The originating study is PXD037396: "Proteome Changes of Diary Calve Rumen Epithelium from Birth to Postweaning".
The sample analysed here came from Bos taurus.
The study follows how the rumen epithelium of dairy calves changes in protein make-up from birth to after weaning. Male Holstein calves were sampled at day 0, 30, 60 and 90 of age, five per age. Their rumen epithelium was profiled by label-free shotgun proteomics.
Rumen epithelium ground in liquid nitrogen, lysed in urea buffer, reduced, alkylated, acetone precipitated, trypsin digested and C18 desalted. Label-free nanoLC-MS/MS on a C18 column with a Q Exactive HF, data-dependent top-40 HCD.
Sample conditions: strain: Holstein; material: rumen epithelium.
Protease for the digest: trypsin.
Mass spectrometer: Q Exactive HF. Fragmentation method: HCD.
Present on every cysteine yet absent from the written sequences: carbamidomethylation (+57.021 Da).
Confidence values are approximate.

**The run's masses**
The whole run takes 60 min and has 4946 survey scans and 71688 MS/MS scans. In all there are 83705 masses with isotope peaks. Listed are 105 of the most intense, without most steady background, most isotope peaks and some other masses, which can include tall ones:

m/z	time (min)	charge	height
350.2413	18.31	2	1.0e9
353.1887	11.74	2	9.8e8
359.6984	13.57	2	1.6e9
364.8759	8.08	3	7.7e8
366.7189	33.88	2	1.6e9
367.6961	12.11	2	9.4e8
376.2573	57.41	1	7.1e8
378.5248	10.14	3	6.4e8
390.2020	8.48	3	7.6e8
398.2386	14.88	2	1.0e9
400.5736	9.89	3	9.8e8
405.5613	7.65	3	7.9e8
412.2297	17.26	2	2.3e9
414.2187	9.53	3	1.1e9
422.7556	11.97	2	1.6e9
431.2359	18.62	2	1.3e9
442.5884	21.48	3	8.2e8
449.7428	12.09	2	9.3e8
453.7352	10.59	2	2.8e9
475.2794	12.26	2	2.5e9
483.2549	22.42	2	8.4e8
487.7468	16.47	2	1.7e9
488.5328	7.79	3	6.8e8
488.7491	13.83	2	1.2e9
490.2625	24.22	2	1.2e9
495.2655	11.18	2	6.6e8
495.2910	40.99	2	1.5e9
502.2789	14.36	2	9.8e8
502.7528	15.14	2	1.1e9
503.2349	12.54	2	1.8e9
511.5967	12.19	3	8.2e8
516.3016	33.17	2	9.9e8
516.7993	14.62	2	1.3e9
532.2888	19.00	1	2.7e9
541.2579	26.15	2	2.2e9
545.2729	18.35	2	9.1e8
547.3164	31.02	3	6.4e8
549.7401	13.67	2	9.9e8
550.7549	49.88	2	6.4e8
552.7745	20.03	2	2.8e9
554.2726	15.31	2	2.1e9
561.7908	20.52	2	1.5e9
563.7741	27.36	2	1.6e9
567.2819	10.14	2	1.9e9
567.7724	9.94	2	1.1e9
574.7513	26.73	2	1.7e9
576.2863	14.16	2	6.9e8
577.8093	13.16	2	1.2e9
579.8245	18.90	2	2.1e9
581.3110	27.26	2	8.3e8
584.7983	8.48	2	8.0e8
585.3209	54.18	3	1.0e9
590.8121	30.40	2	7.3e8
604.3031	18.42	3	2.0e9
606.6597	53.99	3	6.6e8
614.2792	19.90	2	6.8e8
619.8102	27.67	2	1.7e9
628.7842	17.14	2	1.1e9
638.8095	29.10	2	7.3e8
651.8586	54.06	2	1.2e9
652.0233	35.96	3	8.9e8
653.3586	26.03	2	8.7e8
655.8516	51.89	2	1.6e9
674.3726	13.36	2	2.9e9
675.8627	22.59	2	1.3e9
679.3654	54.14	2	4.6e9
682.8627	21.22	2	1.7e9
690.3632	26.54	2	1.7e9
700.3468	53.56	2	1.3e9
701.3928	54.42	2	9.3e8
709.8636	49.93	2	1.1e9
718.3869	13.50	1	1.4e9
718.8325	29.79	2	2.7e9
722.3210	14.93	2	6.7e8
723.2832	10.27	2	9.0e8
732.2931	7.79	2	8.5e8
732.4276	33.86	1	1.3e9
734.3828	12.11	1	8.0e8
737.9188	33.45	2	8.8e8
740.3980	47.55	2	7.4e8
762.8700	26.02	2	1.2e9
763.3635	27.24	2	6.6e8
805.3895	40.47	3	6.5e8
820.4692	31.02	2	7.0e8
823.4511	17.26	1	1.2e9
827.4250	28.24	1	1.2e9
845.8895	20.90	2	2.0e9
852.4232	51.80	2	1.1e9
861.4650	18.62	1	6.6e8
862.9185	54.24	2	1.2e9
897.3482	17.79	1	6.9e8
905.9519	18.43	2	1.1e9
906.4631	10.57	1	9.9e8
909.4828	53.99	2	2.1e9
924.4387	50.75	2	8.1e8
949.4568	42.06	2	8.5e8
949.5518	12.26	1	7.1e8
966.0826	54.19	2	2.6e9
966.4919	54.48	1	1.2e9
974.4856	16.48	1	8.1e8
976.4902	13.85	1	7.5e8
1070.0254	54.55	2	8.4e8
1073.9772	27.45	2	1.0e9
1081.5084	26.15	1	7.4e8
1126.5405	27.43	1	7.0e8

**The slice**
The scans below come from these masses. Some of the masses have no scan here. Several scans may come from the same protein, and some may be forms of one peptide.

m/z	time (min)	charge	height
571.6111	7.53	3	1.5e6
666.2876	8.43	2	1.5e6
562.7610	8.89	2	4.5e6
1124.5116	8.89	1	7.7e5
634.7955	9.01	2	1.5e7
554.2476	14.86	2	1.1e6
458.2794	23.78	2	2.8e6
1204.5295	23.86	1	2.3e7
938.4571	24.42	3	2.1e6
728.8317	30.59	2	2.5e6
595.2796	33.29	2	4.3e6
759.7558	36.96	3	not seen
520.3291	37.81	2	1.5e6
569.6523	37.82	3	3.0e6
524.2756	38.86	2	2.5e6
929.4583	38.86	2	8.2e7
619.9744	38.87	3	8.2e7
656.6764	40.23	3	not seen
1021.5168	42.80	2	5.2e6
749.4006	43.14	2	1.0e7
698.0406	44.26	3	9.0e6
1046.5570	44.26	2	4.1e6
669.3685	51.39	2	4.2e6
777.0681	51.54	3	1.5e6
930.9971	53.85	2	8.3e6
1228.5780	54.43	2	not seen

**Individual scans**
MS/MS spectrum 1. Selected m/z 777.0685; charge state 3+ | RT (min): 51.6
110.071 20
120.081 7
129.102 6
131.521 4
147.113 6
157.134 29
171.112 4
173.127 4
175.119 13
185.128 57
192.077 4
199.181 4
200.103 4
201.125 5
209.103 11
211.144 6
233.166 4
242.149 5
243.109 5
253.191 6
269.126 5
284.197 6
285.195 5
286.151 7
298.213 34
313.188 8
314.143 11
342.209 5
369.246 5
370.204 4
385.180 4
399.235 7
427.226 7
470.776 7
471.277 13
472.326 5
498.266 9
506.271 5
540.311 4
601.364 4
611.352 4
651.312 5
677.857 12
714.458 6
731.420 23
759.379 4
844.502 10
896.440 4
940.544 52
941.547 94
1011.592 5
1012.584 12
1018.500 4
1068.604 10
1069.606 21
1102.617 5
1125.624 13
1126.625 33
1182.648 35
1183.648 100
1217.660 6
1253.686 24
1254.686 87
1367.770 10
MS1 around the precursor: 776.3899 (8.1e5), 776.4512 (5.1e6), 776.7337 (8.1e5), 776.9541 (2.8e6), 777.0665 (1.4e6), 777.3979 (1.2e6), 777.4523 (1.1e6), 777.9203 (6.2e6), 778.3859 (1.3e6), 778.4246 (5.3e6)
Identified fragments: 175.119 y1 +R | 506.271 y4 +PSF | 731.420 y6 +PK | 844.502 y7 +L | 209.103 b2 +AH | 651.312 b6 | 1183.648 y10-H2O | 313.188 internal-KPS | 110.071 imm H | 120.081 imm F
Putative peptide: AHAEEIFSLEEEVLPKPSFR picked at isotope +1 (70%) / something else (30%)
Source protein: CUB domain containing protein 1 (CDCP1, G3N093), if the peptide is right

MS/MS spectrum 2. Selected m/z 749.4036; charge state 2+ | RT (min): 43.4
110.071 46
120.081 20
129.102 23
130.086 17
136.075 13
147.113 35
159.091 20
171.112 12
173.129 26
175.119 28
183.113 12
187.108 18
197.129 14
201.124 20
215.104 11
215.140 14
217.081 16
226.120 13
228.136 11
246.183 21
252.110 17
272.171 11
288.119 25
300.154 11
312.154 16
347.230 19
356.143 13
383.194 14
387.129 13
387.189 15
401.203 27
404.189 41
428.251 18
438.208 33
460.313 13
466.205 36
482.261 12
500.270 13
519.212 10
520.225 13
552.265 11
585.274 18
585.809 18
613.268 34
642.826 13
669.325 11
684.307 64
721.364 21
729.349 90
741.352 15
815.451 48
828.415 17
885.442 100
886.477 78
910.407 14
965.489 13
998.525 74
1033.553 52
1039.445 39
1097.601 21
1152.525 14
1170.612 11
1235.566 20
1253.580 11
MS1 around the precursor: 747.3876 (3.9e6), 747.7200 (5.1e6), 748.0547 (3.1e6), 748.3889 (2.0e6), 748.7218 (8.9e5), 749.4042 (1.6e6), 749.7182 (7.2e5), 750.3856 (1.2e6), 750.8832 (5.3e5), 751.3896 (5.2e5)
Identified fragments: 175.119 y1 +R | 404.189 y4 +GGD | 519.212 y5 +D | 729.349 y7 +PL | 828.415 y8 +V | 885.442 y9 +G | 998.525 y10 +L | 1097.601 y11 +V | 201.124 b2 +LS | 401.203 b4 +EA | 500.270 b5 +V | 183.113 b2-H2O | 312.154 b3-H2O | 383.194 b4-H2O | 482.261 b5-H2O | 173.129 a2 | 288.119 internal-SEA | 300.154 internal-EAV | 387.189 internal-SEAV
Putative peptide: LSEAVLGVPLDGGDR (99%)
Source protein: ATP-dependent (S)-NAD(P)H-hydrate dehydratase (NAXD, E1BNQ4)

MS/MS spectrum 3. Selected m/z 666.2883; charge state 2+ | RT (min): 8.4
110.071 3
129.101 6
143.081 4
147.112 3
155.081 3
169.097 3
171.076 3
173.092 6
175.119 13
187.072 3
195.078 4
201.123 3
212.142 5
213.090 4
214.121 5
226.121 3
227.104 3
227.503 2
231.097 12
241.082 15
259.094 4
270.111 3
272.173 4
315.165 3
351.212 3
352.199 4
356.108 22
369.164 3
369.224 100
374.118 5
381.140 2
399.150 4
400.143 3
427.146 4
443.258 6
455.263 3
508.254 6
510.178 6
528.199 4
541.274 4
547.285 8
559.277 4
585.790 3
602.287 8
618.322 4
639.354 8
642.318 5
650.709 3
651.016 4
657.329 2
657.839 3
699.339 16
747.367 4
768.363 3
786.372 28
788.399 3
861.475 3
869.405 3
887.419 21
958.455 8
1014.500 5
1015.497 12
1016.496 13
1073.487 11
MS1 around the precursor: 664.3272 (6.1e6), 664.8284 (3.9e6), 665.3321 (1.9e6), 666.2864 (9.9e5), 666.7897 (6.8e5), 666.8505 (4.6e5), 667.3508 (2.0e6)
Identified fragments: 175.119 y1 +R | 272.173 y2 +P | 369.224 y3 +P | 541.274 y5 +GD | 642.318 y6 +T | 699.339 y7 +G | 786.372 y8 +S | 887.419 y9 +T | 958.455 y10 +A | 1073.487 y11 +D | 259.094 b2 +EE | 374.118 b3 +D | 351.212 y3-H2O | 352.199 y3-NH3 | 768.363 y8-H2O | 869.405 y9-H2O | 241.082 b2-H2O | 356.108 b3-H2O | 427.146 b4-H2O | 528.199 b5-H2O | 231.097 a2 | 155.081 internal-AT-H2O | 173.092 internal-AT | 187.072 internal-DA
Putative peptide: EEDATSGTGDPPR (99%)
Source protein: Ubiquitin carboxyl-terminal hydrolase (USP5, F1N3P2)

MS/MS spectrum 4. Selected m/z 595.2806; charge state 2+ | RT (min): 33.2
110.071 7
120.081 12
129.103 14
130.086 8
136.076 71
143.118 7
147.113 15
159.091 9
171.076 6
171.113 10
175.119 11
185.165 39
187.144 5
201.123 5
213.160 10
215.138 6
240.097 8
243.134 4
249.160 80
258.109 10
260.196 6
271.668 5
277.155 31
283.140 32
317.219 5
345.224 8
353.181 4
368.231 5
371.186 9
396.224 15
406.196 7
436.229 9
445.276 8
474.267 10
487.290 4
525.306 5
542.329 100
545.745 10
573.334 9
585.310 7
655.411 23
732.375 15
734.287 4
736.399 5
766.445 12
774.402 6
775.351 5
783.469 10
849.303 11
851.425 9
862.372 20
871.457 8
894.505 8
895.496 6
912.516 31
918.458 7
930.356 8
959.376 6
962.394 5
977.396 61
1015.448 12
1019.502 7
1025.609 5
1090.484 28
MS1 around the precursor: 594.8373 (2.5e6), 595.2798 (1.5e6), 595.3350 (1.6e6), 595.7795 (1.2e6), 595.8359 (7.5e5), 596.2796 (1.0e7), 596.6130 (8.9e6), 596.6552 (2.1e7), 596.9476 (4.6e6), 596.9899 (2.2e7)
Identified fragments: 147.113 y1 +K | 260.196 y2 +L | 317.219 y3 +G | 775.351 y6 +FCE[Cation:Na] | 862.372 y7 +S | 977.396 y8 +D | 1090.484 y9 +L | 545.745 y9 2+ | 213.160 b2 +VL | 930.356 b8 | 129.103 y1-H2O | 130.086 y1-NH3 | 185.165 a2 | 120.081 imm F
Putative peptide: VLDSFCEGLK, carrying a sodium ion in place of a proton (+21.982 Da) at an undetermined site (90%)
Source protein: Hemoglobin fetal subunit beta (P02081) (or a close relative)

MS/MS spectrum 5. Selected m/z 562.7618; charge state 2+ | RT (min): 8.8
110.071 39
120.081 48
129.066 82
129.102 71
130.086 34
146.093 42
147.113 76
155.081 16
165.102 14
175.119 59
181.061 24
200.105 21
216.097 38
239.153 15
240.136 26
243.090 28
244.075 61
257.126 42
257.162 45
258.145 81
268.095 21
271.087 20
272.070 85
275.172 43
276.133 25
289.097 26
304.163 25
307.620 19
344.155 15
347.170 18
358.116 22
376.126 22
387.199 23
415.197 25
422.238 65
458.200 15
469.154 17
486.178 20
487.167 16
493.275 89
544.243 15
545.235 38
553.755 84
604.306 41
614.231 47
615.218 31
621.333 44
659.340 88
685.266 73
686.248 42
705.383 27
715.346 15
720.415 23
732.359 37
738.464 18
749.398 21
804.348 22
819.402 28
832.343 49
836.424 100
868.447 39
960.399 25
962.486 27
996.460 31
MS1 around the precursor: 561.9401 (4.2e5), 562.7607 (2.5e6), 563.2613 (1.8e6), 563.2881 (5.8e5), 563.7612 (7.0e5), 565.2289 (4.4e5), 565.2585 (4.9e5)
Identified fragments: 147.113 y1 +K | 275.172 y2 +Q | 422.238 y3 +F | 493.275 y4 +A | 621.333 y5 +Q | 749.398 y6 +Q | 836.424 y7 +S | 996.460 y8 +C | 289.097 b2 +QC | 376.126 b3 +S | 129.102 y1-H2O | 130.086 y1-NH3 | 257.162 y2-H2O | 258.145 y2-NH3 | 604.306 y5-NH3 | 732.359 y6-NH3 | 819.402 y7-NH3 | 271.087 b2-H2O | 272.070 b2-NH3 | 358.116 b3-H2O | 486.178 b4-H2O | 487.167 b4-NH3 | 614.231 b5-H2O | 615.218 b5-NH3 | 685.266 b6-H2O | 686.248 b6-NH3 | 832.343 b7-H2O | 960.399 b8-H2O | 553.755 precursor-H2O 2+ | 200.105 internal-QA | 216.097 internal-SQ | 257.126 internal-QQ | 276.133 internal-FQ | 344.155 internal-SQQ | 347.170 internal-QAF | 415.197 internal-SQQA | 120.081 imm F
Putative peptide: QCSQQAFQK (99%)
Source protein: ATP-dependent (S)-NAD(P)H-hydrate dehydratase (NAXD, E1BNQ4)

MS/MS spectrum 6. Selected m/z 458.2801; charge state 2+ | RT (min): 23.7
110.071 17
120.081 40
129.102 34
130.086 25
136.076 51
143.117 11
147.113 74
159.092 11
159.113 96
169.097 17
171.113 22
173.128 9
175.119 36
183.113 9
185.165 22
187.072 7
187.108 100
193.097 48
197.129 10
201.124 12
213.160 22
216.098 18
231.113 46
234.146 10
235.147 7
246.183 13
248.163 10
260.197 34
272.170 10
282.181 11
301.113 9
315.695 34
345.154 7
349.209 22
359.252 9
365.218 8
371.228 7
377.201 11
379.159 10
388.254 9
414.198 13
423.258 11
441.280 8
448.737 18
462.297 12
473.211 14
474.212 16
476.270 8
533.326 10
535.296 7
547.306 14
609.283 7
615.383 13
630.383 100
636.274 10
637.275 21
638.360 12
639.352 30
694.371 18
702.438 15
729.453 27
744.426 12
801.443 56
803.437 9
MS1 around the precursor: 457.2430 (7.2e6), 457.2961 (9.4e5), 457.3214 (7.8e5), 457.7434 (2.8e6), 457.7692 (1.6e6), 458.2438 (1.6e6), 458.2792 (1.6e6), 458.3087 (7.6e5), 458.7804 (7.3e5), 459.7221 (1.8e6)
Identified fragments: 147.113 y1 +K | 248.163 y2 +T | 349.209 y3 +T | 462.297 y4 +L | 533.326 y5 +A | 630.383 y6 +P | 315.695 y6 2+ | 729.453 y7 +V | 187.108 b2 +SV | 129.102 y1-H2O | 130.086 y1-NH3 | 169.097 b2-H2O | 365.218 b4-H2O | 159.113 a2 | 282.181 internal-PAL
Putative peptide: SVVPALTTK (99%)
Source protein: ATP-dependent (S)-NAD(P)H-hydrate dehydratase (NAXD, E1BNQ4)

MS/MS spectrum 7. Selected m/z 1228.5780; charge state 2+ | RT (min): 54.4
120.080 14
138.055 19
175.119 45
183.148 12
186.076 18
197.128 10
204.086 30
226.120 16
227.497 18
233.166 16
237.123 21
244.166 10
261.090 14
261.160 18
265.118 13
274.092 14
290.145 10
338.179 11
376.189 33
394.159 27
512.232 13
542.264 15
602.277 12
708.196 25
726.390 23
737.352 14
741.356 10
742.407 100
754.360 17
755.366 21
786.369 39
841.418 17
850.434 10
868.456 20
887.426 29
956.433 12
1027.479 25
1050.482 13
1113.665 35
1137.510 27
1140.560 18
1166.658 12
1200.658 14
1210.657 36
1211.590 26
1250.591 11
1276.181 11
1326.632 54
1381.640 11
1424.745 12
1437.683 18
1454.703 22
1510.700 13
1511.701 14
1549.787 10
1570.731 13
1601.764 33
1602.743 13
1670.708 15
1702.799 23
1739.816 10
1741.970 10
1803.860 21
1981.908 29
Identified fragments: 175.119 y1 +R | 290.145 y2 +D | 786.369 y7 | 887.426 y8 +T | 1050.482 y9 +Y | 1137.510 y10 +S | 1250.591 y11 +L | 1381.640 y12 +M | 1510.700 y13 +E | 1670.708 y14 +C | 1981.908 y17 +PTL | 261.160 b2 +FI | 376.189 b3 +D | 233.166 a2 | 120.080 imm F | 1511.701 y13 M+1
Putative peptide: FIDVPTLCEMLSYTPSPSQDR (99%)
Source protein: Mannose-6-phosphate isomerase (MPI, Q3SZI0)

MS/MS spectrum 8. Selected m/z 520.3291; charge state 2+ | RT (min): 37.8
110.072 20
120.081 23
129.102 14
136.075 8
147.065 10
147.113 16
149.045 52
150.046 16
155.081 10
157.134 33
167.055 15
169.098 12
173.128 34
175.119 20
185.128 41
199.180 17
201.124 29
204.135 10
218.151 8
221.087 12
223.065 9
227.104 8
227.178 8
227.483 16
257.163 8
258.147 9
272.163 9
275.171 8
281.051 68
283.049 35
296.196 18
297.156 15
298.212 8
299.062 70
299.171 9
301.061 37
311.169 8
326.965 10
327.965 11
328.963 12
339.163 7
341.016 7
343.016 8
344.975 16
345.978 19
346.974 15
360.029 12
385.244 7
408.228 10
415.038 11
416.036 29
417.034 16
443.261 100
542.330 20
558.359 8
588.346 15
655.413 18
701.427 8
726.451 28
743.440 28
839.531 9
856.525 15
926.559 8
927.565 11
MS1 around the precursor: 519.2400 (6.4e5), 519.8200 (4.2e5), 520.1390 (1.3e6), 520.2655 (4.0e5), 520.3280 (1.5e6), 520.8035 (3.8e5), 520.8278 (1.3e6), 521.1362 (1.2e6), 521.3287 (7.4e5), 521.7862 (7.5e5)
Identified fragments: 147.113 y1 +K | 275.171 y2 +Q | 443.261 y4 +PA | 542.330 y5 +V | 655.413 y6 +L | 726.451 y7 +A | 839.531 y8 +L | 926.559 y9 +S | 201.124 b2 +LS | 385.244 b4 +LA | 129.102 y1-H2O | 257.163 y2-H2O | 258.147 y2-NH3 | 296.196 b3-H2O | 173.128 a2 | 272.163 internal-SLA | 297.156 internal-PAQ | 298.212 internal-LAL
Putative peptide: LSLALVPAQK (99%)
Source protein: CUB domain containing protein 1 (CDCP1, G3N093)

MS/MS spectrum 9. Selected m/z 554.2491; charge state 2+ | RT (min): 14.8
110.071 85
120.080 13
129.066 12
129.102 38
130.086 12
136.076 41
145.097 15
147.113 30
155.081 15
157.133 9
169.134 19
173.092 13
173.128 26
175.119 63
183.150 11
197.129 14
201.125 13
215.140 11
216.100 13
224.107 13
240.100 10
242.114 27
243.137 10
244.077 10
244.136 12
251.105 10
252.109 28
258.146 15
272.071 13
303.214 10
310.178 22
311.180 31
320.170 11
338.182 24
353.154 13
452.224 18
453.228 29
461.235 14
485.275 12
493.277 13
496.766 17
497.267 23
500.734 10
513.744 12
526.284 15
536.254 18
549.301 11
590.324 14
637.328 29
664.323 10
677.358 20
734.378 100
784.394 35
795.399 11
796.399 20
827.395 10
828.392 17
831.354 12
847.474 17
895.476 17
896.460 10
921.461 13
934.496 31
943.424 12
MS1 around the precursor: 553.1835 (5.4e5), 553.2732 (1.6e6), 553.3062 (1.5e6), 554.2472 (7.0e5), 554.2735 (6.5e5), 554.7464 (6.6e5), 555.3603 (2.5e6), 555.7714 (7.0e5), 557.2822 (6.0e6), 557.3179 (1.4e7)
Compared with scan 5, the neutral mass is about 17.03 Da lighter. Recurring here: that scan's y1 and y4. Moved by the same mass: scan 5's b2 to 272.071.
Identified fragments: 147.113 y1 +K | 493.277 y4 +AFQ | 272.071 b2 +[Gln->pyro-Glu]-QC | 129.102 y1-H2O | 130.086 y1-NH3 | 258.146 y2-NH3 | 244.077 a2 | 120.080 imm F
Putative peptide: [Gln->pyro-Glu]-QCSQQAFQK (90%)
Source protein: ATP-dependent (S)-NAD(P)H-hydrate dehydratase (NAXD, E1BNQ4)
Probable co-eluting peptide: ATSLGSSQLSR (2+, m/z 553.79): 173.092 b2 | 175.119 y1 | 590.324 y5 | 677.358 y6 | 734.378 y7 | 934.496 y9

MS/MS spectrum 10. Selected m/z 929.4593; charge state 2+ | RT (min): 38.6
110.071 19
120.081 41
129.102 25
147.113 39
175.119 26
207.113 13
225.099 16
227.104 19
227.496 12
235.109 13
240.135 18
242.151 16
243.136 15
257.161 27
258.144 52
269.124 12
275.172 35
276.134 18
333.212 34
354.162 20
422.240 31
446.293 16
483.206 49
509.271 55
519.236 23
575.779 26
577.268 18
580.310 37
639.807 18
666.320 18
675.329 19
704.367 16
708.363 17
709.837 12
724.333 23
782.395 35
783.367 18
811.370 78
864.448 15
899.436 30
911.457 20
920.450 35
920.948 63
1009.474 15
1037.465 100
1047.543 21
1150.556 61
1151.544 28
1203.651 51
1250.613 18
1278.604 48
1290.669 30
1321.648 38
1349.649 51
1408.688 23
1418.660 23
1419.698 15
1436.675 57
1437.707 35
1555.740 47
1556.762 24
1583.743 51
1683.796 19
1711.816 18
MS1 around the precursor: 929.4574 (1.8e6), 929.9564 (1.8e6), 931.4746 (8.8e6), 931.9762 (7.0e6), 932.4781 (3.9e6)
Identified fragments: 147.113 y1 +K | 275.172 y2 +Q | 422.240 y3 +F | 509.271 y4 +S | 580.310 y5 +A | 708.363 y6 +Q | 1047.543 y9 +PEL | 577.268 b5 | 724.333 b6 +F | 811.370 b7 +S | 1037.465 b9 +PE | 519.236 b9 2+ | 1150.556 b10 +L | 575.779 b10 2+ | 1278.604 b11 +Q | 639.807 b11 2+ | 1349.649 b12 +A | 675.329 b12 2+ | 1436.675 b13 +S | 1583.743 b14 +F | 1711.816 b15 +Q | 129.102 y1-H2O | 257.161 y2-H2O | 258.144 y2-NH3 | 1683.796 y15-H2O | 666.320 b12-H2O 2+ | 1418.660 b13-H2O | 709.837 b13-H2O 2+ | 783.367 b14-H2O 2+ | 1009.474 a9 | 1250.613 a11 | 1321.648 a12 | 1408.688 a13 | 1555.740 a14 | 920.450 precursor-H2O 2+ | 920.948 precursor-NH3 2+ | 207.113 internal-FS-CO | 227.104 internal-PE | 235.109 internal-FS | 242.151 internal-LQ | 243.136 internal-EL | 276.134 internal-FQ | 120.081 imm F
Putative peptide: RFGSEFSPELQASFQK (99%)
Source protein: Hemoglobin fetal subunit beta (P02081) (or a close relative)

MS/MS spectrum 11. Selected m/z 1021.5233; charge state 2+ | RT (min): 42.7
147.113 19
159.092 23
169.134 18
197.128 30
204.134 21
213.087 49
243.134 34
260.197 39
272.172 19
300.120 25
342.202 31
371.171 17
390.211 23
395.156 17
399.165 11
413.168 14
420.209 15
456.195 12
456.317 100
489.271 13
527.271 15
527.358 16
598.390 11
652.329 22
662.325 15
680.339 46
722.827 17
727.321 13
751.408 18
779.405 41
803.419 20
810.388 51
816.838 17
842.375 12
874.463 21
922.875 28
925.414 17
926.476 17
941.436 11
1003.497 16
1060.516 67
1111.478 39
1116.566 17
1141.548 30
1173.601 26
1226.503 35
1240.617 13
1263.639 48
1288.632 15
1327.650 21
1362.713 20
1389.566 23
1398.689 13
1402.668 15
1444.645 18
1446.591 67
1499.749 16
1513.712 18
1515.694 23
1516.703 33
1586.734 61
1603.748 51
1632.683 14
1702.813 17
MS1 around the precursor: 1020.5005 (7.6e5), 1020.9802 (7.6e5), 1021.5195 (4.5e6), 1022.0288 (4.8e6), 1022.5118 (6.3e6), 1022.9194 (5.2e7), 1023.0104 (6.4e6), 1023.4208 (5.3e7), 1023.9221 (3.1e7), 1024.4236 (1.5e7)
Identified fragments: 147.113 y1 +K | 260.197 y2 +I | 456.317 y4 +PV | 527.358 y5 +A | 598.390 y6 +A | 1116.566 y10 | 1263.639 y11 +F | 1362.713 y12 +V | 1499.749 y13 +H | 680.339 b7 | 779.405 b8 +V | 926.476 b9 +F | 1444.645 b13 | 722.827 b13 2+ | 1515.694 b14 +A | 1586.734 b15 +A | 662.325 b7-H2O | 751.408 a8 | 1516.703 b14 M+1
Putative peptide: VGADLSHVFCTQEAAPVIK (99%)
Source protein: ATP-dependent (S)-NAD(P)H-hydrate dehydratase (NAXD, E1BNQ4)
Probable co-eluting peptide: ELVVSNNDIGEAGVQALCR (2+, m/z 1022.51): 243.134 b2 | 342.202 b3 | 803.419 y7 | 874.463 y8 | 1003.497 y9 | 1060.516 y10 | 1173.601 y11 | 1288.632 y12 | 1402.668 y13 | 1603.748 y15 | 1702.813 y16

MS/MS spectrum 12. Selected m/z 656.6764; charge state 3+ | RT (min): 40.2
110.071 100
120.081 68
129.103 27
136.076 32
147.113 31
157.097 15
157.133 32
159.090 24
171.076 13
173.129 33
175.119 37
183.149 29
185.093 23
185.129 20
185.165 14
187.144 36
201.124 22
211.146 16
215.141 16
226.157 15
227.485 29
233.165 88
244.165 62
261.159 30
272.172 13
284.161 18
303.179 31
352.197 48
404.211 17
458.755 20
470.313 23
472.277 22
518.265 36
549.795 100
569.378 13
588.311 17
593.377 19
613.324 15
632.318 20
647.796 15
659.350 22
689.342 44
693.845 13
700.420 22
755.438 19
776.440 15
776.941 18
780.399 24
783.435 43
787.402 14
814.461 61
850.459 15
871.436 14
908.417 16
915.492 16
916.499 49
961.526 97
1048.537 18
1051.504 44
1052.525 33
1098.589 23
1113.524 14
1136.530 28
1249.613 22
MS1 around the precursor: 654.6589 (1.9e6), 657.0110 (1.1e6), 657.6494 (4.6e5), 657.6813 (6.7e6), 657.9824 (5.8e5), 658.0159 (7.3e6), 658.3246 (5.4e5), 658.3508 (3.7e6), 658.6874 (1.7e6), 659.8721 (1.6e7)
Identified fragments: 147.113 y1 +K | 244.165 y2 +P | 1048.537 y9 | 871.436 y15 2+ | 613.324 b5 | 783.435 b7 +GI | 518.265 b9 2+ +HD | 632.318 b11 2+ +LD | 689.342 b12 2+ +N | 129.103 y1-H2O | 226.157 y2-H2O | 915.492 y8-H2O | 780.399 b14-H2O 2+ | 755.438 a7 | 110.071 imm H | 120.081 imm F
Putative peptide: IIDRN[Deamidated]GIHDLDNISFPK (95%)
Source protein: Proteasome subunit beta type-2 (PSMB2, Q5E9K0)

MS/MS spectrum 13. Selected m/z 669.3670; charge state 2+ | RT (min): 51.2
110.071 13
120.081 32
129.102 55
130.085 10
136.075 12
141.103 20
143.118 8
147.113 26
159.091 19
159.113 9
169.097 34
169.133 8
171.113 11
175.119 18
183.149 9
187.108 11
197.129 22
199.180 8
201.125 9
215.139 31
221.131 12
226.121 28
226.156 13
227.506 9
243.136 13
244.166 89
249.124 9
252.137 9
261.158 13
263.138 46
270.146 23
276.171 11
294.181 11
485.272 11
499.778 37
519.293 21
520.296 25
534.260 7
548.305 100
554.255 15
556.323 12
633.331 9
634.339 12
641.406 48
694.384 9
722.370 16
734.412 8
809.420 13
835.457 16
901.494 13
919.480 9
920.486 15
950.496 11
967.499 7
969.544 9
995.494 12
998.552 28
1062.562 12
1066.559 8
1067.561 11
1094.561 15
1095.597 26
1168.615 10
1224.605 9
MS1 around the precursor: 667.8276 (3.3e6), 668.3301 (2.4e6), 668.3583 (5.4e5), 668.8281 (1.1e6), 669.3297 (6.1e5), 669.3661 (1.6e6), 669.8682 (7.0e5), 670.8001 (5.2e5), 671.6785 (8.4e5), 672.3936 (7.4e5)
Identified fragments: 147.113 y1 +K | 244.166 y2 +P | 1062.562 y9 | 276.171 b2 +KF | 694.384 b6 | 809.420 b7 +D | 995.494 b8 +W | 1094.561 b9 +V | 129.102 y1-H2O | 130.085 y1-NH3 | 226.156 y2-H2O | 967.499 a8 | 120.081 imm F | 159.091 imm W
Putative peptide: KFTFGLDWVPK (99%)
Source protein: Ubiquitin carboxyl-terminal hydrolase (USP5, F1N3P2)

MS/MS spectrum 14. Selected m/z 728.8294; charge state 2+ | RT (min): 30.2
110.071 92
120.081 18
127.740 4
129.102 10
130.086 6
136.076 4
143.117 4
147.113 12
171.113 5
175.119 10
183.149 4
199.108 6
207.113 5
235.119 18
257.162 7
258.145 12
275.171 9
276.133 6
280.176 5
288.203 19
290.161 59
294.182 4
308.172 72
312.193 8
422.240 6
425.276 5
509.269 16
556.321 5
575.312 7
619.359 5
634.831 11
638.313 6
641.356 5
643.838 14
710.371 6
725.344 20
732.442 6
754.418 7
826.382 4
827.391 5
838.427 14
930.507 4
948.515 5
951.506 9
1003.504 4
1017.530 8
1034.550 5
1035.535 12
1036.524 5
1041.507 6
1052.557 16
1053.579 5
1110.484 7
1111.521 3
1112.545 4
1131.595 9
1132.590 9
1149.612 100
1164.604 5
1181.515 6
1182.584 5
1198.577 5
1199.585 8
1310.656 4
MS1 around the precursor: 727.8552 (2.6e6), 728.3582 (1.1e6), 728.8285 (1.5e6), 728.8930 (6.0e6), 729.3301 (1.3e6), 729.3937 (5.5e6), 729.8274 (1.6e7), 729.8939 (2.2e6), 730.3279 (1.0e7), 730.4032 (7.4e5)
Identified fragments: 147.113 y1 +K | 275.171 y2 +Q | 422.240 y3 +F | 129.102 y1-H2O | 130.086 y1-NH3 | 257.162 y2-H2O | 258.145 y2-NH3 | 120.081 imm F
Putative peptide: ERLACM[Oxidation]EEFQK (15%) / GAFASLSELHCDK with a sodium ion in place of a proton (+21.982 Da) (unlocalised) (10%) / something else (75%)
More than one peptide fits the precursor and some of the fragments.

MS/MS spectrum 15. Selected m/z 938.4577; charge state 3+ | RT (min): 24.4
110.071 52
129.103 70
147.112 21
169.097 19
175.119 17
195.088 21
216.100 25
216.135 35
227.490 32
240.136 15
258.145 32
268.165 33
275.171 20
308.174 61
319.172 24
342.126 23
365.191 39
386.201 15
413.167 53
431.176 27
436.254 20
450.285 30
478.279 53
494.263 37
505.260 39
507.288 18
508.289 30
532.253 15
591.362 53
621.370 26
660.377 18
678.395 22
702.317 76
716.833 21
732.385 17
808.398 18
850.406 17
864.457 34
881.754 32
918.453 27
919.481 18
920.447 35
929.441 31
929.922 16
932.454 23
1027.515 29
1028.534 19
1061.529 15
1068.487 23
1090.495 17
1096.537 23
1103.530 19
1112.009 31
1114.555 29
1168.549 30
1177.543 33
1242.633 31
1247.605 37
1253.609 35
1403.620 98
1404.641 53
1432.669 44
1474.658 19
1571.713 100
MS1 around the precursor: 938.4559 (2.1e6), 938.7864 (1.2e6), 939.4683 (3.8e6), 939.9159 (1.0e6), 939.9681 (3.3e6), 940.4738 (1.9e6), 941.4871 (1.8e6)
Identified fragments: 147.112 y1 +K | 275.171 y2 +Q | 505.260 y4 +TE | 732.385 y6 +QV | 918.453 y8 +GE | 1090.495 y10 +GD | 1177.543 y11 +S | 1403.620 y13 +PE | 702.317 y13 2+ | 1474.658 y14 +A | 1571.713 y15 +P | 850.406 y16 2+ +K | 1068.487 y20 2+ | 1112.009 y21 2+ +S | 1168.549 y22 2+ +L | 1253.609 y24 2+ +GL | 881.754 y25 3+ +H | 308.174 b3 +LGH | 365.191 b4 +G | 478.279 b5 +L | 591.362 b6 +L | 678.395 b7 +S | 864.457 b9 +GE | 1027.515 b10 +Y | 1114.555 b11 +S | 1242.633 b12 +K | 129.103 y1-H2O | 258.145 y2-NH3 | 386.201 y3-H2O | 660.377 b7-H2O | 1096.537 b11-H2O | 450.285 a5 | 932.454 precursor-H2O 3+ | 169.097 internal-PA | 195.088 internal-GH | 216.135 internal-SK | 110.071 imm H
Putative peptide: LGHGLLSGEYSKPAPESGDGEQVTEQK (99%)
Source protein: Ubiquitin carboxyl-terminal hydrolase (USP5, F1N3P2)

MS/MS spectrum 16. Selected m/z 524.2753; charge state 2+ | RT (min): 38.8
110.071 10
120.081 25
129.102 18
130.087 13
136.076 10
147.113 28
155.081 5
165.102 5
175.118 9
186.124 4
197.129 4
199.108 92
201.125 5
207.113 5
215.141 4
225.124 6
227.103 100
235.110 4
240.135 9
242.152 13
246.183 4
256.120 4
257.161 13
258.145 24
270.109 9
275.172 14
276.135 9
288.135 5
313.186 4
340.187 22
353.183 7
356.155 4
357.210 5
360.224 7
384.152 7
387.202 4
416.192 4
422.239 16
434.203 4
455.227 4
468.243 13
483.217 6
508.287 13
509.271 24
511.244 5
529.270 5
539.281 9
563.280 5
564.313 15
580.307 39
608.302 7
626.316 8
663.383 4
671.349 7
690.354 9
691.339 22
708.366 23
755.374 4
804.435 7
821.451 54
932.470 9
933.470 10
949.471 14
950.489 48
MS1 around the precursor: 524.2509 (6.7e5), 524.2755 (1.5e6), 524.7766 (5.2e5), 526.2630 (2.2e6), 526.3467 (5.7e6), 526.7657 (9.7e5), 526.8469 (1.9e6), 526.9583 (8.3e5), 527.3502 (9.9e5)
Against scan 10, this peptide measures about 810.37 Da lighter. The two peak together, so the shorter may have broken off the longer in the ion source. The peaks in common include scan 10's y1, y2, y3, y4, y5 and y6. Shifted by that mass: scan 10's b9 to 227.103 (b2 here), b10 to 340.187 (b3 here), b11 to 468.243 (b4 here), b12 to 539.281 (b5 here), b13 to 626.316 (b6 here).
Identified fragments: 147.113 y1 +K | 275.172 y2 +Q | 422.239 y3 +F | 509.271 y4 +S | 580.307 y5 +A | 708.366 y6 +Q | 821.451 y7 +L | 950.489 y8 +E | 227.103 b2 +PE | 340.187 b3 +L | 468.243 b4 +Q | 539.281 b5 +A | 626.316 b6 +S | 129.102 y1-H2O | 130.087 y1-NH3 | 257.161 y2-H2O | 258.145 y2-NH3 | 563.280 y5-NH3 | 690.354 y6-H2O | 691.339 y6-NH3 | 933.470 y8-NH3 | 608.302 b6-H2O | 755.374 b7-H2O | 199.108 a2 | 207.113 internal-SF-CO | 235.110 internal-SF | 276.135 internal-FQ | 313.186 internal-LQA | 434.203 internal-QASF | 120.081 imm F
Putative peptide: PELQASFQK (99%)
Source protein: Hemoglobin fetal subunit beta (P02081) (or a close relative)

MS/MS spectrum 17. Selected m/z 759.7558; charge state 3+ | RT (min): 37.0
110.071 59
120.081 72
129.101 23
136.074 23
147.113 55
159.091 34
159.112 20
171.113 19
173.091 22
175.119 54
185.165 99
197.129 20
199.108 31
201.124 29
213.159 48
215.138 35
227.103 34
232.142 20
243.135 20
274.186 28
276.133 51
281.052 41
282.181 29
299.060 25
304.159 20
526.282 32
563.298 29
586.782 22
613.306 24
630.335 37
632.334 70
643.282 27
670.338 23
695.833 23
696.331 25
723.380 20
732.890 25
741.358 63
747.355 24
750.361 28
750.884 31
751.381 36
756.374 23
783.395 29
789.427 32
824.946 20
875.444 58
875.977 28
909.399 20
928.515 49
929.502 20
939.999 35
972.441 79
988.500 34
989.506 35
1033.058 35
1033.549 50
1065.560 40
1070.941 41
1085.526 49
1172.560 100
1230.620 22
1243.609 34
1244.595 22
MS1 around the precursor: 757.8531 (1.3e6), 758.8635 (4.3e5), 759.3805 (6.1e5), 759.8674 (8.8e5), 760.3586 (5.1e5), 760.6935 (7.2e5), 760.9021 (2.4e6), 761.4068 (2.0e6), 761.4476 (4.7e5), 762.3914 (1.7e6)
Identified fragments: 147.113 y1 +K | 928.515 y8 | 1065.560 y9 +H | 732.890 y13 2+ | 789.427 y14 2+ +L | 824.946 y15 2+ +A | 939.999 y17 2+ +ET | 1033.058 y19 2+ +SV | 213.159 b2 +VL | 129.101 y1-H2O | 282.181 b3-H2O | 185.165 a2 | 110.071 imm H
Putative peptide: VLSVETALSIQAHPNKELAEK (90%)
Source protein: Mannose-6-phosphate isomerase (MPI, Q3SZI0)

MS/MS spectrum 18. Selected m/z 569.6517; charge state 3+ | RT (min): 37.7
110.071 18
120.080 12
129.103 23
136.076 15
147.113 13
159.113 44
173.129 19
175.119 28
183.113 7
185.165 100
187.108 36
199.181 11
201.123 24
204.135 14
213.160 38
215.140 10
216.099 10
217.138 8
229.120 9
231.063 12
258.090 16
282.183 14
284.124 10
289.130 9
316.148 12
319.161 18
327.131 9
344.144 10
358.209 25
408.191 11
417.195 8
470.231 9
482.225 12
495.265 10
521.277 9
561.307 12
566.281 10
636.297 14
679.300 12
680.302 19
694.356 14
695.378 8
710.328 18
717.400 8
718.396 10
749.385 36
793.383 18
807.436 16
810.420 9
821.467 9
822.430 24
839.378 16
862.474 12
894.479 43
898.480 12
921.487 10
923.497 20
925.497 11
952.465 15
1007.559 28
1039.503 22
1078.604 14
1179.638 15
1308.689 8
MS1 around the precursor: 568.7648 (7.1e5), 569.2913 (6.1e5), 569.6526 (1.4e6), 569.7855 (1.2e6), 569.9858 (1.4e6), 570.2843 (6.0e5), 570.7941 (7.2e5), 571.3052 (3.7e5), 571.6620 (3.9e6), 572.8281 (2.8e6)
Relative to scan 17, the neutral mass is about 570.31 Da lighter. Recurring here: scan 17's b2 and y1. Shifted by that mass: scan 17's y8 to 358.209 (y3 here).
Identified fragments: 147.113 y1 +K | 358.209 y3 +PN | 495.265 y4 +H | 694.356 y6 +QA | 807.436 y7 +I | 894.479 y8 +S | 1007.559 y9 +L | 1078.604 y10 +A | 1179.638 y11 +T | 1308.689 y12 +E | 213.160 b2 +VL | 129.103 y1-H2O | 695.378 y13-H2O 2+ | 282.183 b3-H2O | 185.165 a2 | 316.148 internal-SVE | 417.195 internal-SVET | 110.071 imm H
Putative peptide: VLSVETALSIQAHPNK (99%)
Source protein: Mannose-6-phosphate isomerase (MPI, Q3SZI0)
Probable co-eluting peptide: GSMILDICTK (2+, m/z 569.29): 408.191 y3 | 521.277 y4 | 636.297 y5 | 749.385 y6 | 862.474 y7

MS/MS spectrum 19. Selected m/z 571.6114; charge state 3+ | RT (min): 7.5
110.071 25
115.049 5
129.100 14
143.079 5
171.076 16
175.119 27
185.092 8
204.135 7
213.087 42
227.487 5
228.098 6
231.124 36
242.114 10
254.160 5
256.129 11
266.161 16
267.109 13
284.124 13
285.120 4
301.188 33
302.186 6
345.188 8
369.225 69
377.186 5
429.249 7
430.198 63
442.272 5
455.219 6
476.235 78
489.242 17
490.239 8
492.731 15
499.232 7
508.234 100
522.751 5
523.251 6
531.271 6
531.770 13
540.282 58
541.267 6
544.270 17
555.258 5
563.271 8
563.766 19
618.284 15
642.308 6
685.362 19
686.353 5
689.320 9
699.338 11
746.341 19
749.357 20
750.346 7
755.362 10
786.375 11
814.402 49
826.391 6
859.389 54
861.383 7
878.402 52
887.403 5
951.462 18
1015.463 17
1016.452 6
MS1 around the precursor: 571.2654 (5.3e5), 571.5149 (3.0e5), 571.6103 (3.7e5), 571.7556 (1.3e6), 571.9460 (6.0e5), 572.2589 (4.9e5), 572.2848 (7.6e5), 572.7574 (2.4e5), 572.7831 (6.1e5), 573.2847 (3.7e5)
Against scan 3, this peptide measures about 381.25 Da heavier. Shared peaks include scan 3's y1, y3, y5, y6, y7, y8 and y9. Moved by the same mass: that scan's b3 to 755.362 (b6 here).
Identified fragments: 175.119 y1 +R | 369.225 y3 +PP | 541.267 y5 +GD | 642.308 y6 +T | 699.338 y7 +G | 786.375 y8 +S | 887.403 y9 +T | 254.160 b2 +RP | 755.362 b6 | 826.391 b7 +A | 523.251 y5-H2O | 455.219 b8-H2O 2+ | 499.232 b9-NH3 2+
Putative peptide: RPKEEDATSGTGDPPR (90%)
Source protein: Ubiquitin carboxyl-terminal hydrolase (USP5, F1N3P2)

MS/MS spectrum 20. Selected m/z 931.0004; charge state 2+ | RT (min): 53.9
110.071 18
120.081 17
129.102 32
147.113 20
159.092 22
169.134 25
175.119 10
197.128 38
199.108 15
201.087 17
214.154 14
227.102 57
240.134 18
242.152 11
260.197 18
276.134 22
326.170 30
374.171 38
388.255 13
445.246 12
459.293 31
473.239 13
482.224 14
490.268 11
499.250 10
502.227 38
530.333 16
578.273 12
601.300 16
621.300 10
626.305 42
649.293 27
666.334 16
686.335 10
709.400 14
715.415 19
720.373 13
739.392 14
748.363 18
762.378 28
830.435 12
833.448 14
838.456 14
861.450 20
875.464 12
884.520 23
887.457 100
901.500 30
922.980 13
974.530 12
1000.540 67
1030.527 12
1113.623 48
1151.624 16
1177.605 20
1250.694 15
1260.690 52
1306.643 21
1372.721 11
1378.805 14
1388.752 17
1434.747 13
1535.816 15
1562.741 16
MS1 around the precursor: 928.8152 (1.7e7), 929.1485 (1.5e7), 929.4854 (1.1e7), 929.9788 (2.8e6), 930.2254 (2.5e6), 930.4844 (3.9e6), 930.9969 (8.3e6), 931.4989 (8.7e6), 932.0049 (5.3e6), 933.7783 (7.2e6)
Identified fragments: 147.113 y1 +K | 260.197 y2 +L | 388.255 y3 +Q | 459.293 y4 +A | 530.333 y5 +A | 715.415 y7 +NA | 830.435 y8 +D | 887.457 y9 +G | 1000.540 y10 +I | 1113.623 y11 +L | 1260.690 y12 +F | 1388.752 y13 +Q | 1535.816 y14 +F | 197.128 b2 +VP | 326.170 b3 +E | 473.239 b4 +F | 601.300 b5 +Q | 748.363 b6 +F | 861.450 b7 +L | 974.530 b8 +I | 129.102 y1-H2O | 169.134 a2 | 445.246 a4 | 720.373 a6 | 199.108 internal-PE-CO | 214.154 internal-QL-CO | 227.102 internal-PE | 242.152 internal-QL | 276.134 internal-FQ | 374.171 internal-PEF | 502.227 internal-PEFQ | 649.293 internal-PEFQF | 762.378 internal-PEFQFL | 120.081 imm F
Putative peptide: VPEFQFLIGDNAAAQLK (99%)
Source protein: Mannose-6-phosphate isomerase (MPI, Q3SZI0)

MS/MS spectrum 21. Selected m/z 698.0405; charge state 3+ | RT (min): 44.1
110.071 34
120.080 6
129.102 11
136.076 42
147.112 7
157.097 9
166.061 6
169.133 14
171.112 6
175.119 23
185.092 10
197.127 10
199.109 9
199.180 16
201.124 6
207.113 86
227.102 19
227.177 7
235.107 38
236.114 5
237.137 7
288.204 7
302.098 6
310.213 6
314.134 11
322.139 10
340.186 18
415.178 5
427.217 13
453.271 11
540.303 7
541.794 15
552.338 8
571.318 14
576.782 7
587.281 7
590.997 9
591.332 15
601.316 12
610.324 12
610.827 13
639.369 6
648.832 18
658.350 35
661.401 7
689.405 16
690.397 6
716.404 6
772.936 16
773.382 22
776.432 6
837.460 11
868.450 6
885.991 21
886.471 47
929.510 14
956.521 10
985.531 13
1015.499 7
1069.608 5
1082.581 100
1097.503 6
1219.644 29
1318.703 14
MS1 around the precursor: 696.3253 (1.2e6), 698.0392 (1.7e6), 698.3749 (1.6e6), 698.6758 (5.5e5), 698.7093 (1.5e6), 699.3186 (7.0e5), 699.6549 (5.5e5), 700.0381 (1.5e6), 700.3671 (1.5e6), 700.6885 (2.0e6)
Identified fragments: 175.119 y1 +R | 571.318 y5 | 658.350 y6 +S | 773.382 y7 +D | 886.471 y8 +L | 985.531 y9 +V | 1082.581 y10 +P | 541.794 y10 2+ | 1219.644 y11 +H | 610.324 y11 2+ | 1318.703 y12 +V | 716.404 y13 2+ +I | 772.936 y14 2+ +L | 837.460 y15 2+ +E | 885.991 y16 2+ +P | 590.997 y16 3+ | 929.510 y17 2+ +S | 235.107 b2 +AY | 322.139 b3 +S | 868.450 y8-H2O | 601.316 y11-H2O 2+ | 207.113 a2 | 157.097 internal-SP-CO | 169.133 internal-PV-CO | 171.112 internal-AV | 185.092 internal-SP | 197.127 internal-PV | 199.109 internal-PE-CO | 199.180 internal-LI-CO | 227.102 internal-PE | 227.177 internal-LI | 310.213 internal-PVL | 314.134 internal-SPE | 340.186 internal-PEL | 427.217 internal-SPEL | 453.271 internal-PELI | 552.338 internal-PELIV | 110.071 imm H | 136.076 imm Y | 591.332 y16 3+ M+1 | 610.827 y11 2+ M+1
Putative peptide: AYSPELIVHPVLDSPEAVR (99%)
Source protein: ATP-dependent (S)-NAD(P)H-hydrate dehydratase (NAXD, E1BNQ4)

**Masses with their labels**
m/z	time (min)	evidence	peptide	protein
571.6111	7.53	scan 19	RPKEEDATSGTGDPPR	USP5
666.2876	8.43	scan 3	EEDATSGTGDPPR	USP5
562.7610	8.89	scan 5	QCSQQAFQK	NAXD
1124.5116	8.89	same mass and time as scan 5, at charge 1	QCSQQAFQK	NAXD
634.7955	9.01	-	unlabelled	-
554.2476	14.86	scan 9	[Gln->pyro-Glu]-QCSQQAFQK	NAXD
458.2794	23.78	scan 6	SVVPALTTK	NAXD
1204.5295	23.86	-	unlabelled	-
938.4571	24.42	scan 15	LGHGLLSGEYSKPAPESGDGEQVTEQK	USP5
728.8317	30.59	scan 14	ERLACM[Oxidation]EEFQK (only a guess)	-
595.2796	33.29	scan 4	VLDSFCEGLK with a sodium ion in place of a proton (+21.982 Da) (unlocalised)	Hemoglobin fetal subunit beta (P02081) (or a close relative)
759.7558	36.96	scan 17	VLSVETALSIQAHPNKELAEK	MPI
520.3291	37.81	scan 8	LSLALVPAQK	CDCP1
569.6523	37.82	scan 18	VLSVETALSIQAHPNK	MPI
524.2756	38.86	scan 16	PELQASFQK	Hemoglobin fetal subunit beta (P02081) (or a close relative)
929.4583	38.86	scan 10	RFGSEFSPELQASFQK	Hemoglobin fetal subunit beta (P02081) (or a close relative)
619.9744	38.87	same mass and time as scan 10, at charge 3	RFGSEFSPELQASFQK	Hemoglobin fetal subunit beta (P02081) (or a close relative)
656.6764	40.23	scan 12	IIDRN[Deamidated]GIHDLDNISFPK	PSMB2
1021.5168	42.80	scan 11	VGADLSHVFCTQEAAPVIK	NAXD
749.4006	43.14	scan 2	LSEAVLGVPLDGGDR	NAXD
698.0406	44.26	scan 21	AYSPELIVHPVLDSPEAVR	NAXD
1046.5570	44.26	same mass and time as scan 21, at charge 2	AYSPELIVHPVLDSPEAVR	NAXD
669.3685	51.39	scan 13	KFTFGLDWVPK	USP5
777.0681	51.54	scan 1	AHAEEIFSLEEEVLPKPSFR picked at isotope +1 (uncertain)	CDCP1, if the peptide is right
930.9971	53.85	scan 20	VPEFQFLIGDNAAAQLK	MPI
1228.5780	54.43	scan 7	FIDVPTLCEMLSYTPSPSQDR	MPI

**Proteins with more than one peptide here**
- Scans 2, 5, 6, 9, 11 and 21: 5 peptides of ATP-dependent (S)-NAD(P)H-hydrate dehydratase (NAXD, E1BNQ4). These scans cover residues 41-49, 81-118, 195-209 and 297-305 of its 329 residues.
- Scans 3, 13, 15 and 19: 4 peptides of Ubiquitin carboxyl-terminal hydrolase (USP5, F1N3P2). These scans cover residues 78-93, 380-406 and 575-585 of its 858 residues.
- Scans 4, 10 and 16: 3 peptides of Hemoglobin fetal subunit beta (P02081). These scans cover residues 66-75 and 116-131 of its 145 residues.
- Scans 7, 17, 18 and 20: 4 peptides of Mannose-6-phosphate isomerase (MPI, Q3SZI0). These scans cover residues 100-120, 164-180 and 302-322 of its 423 residues.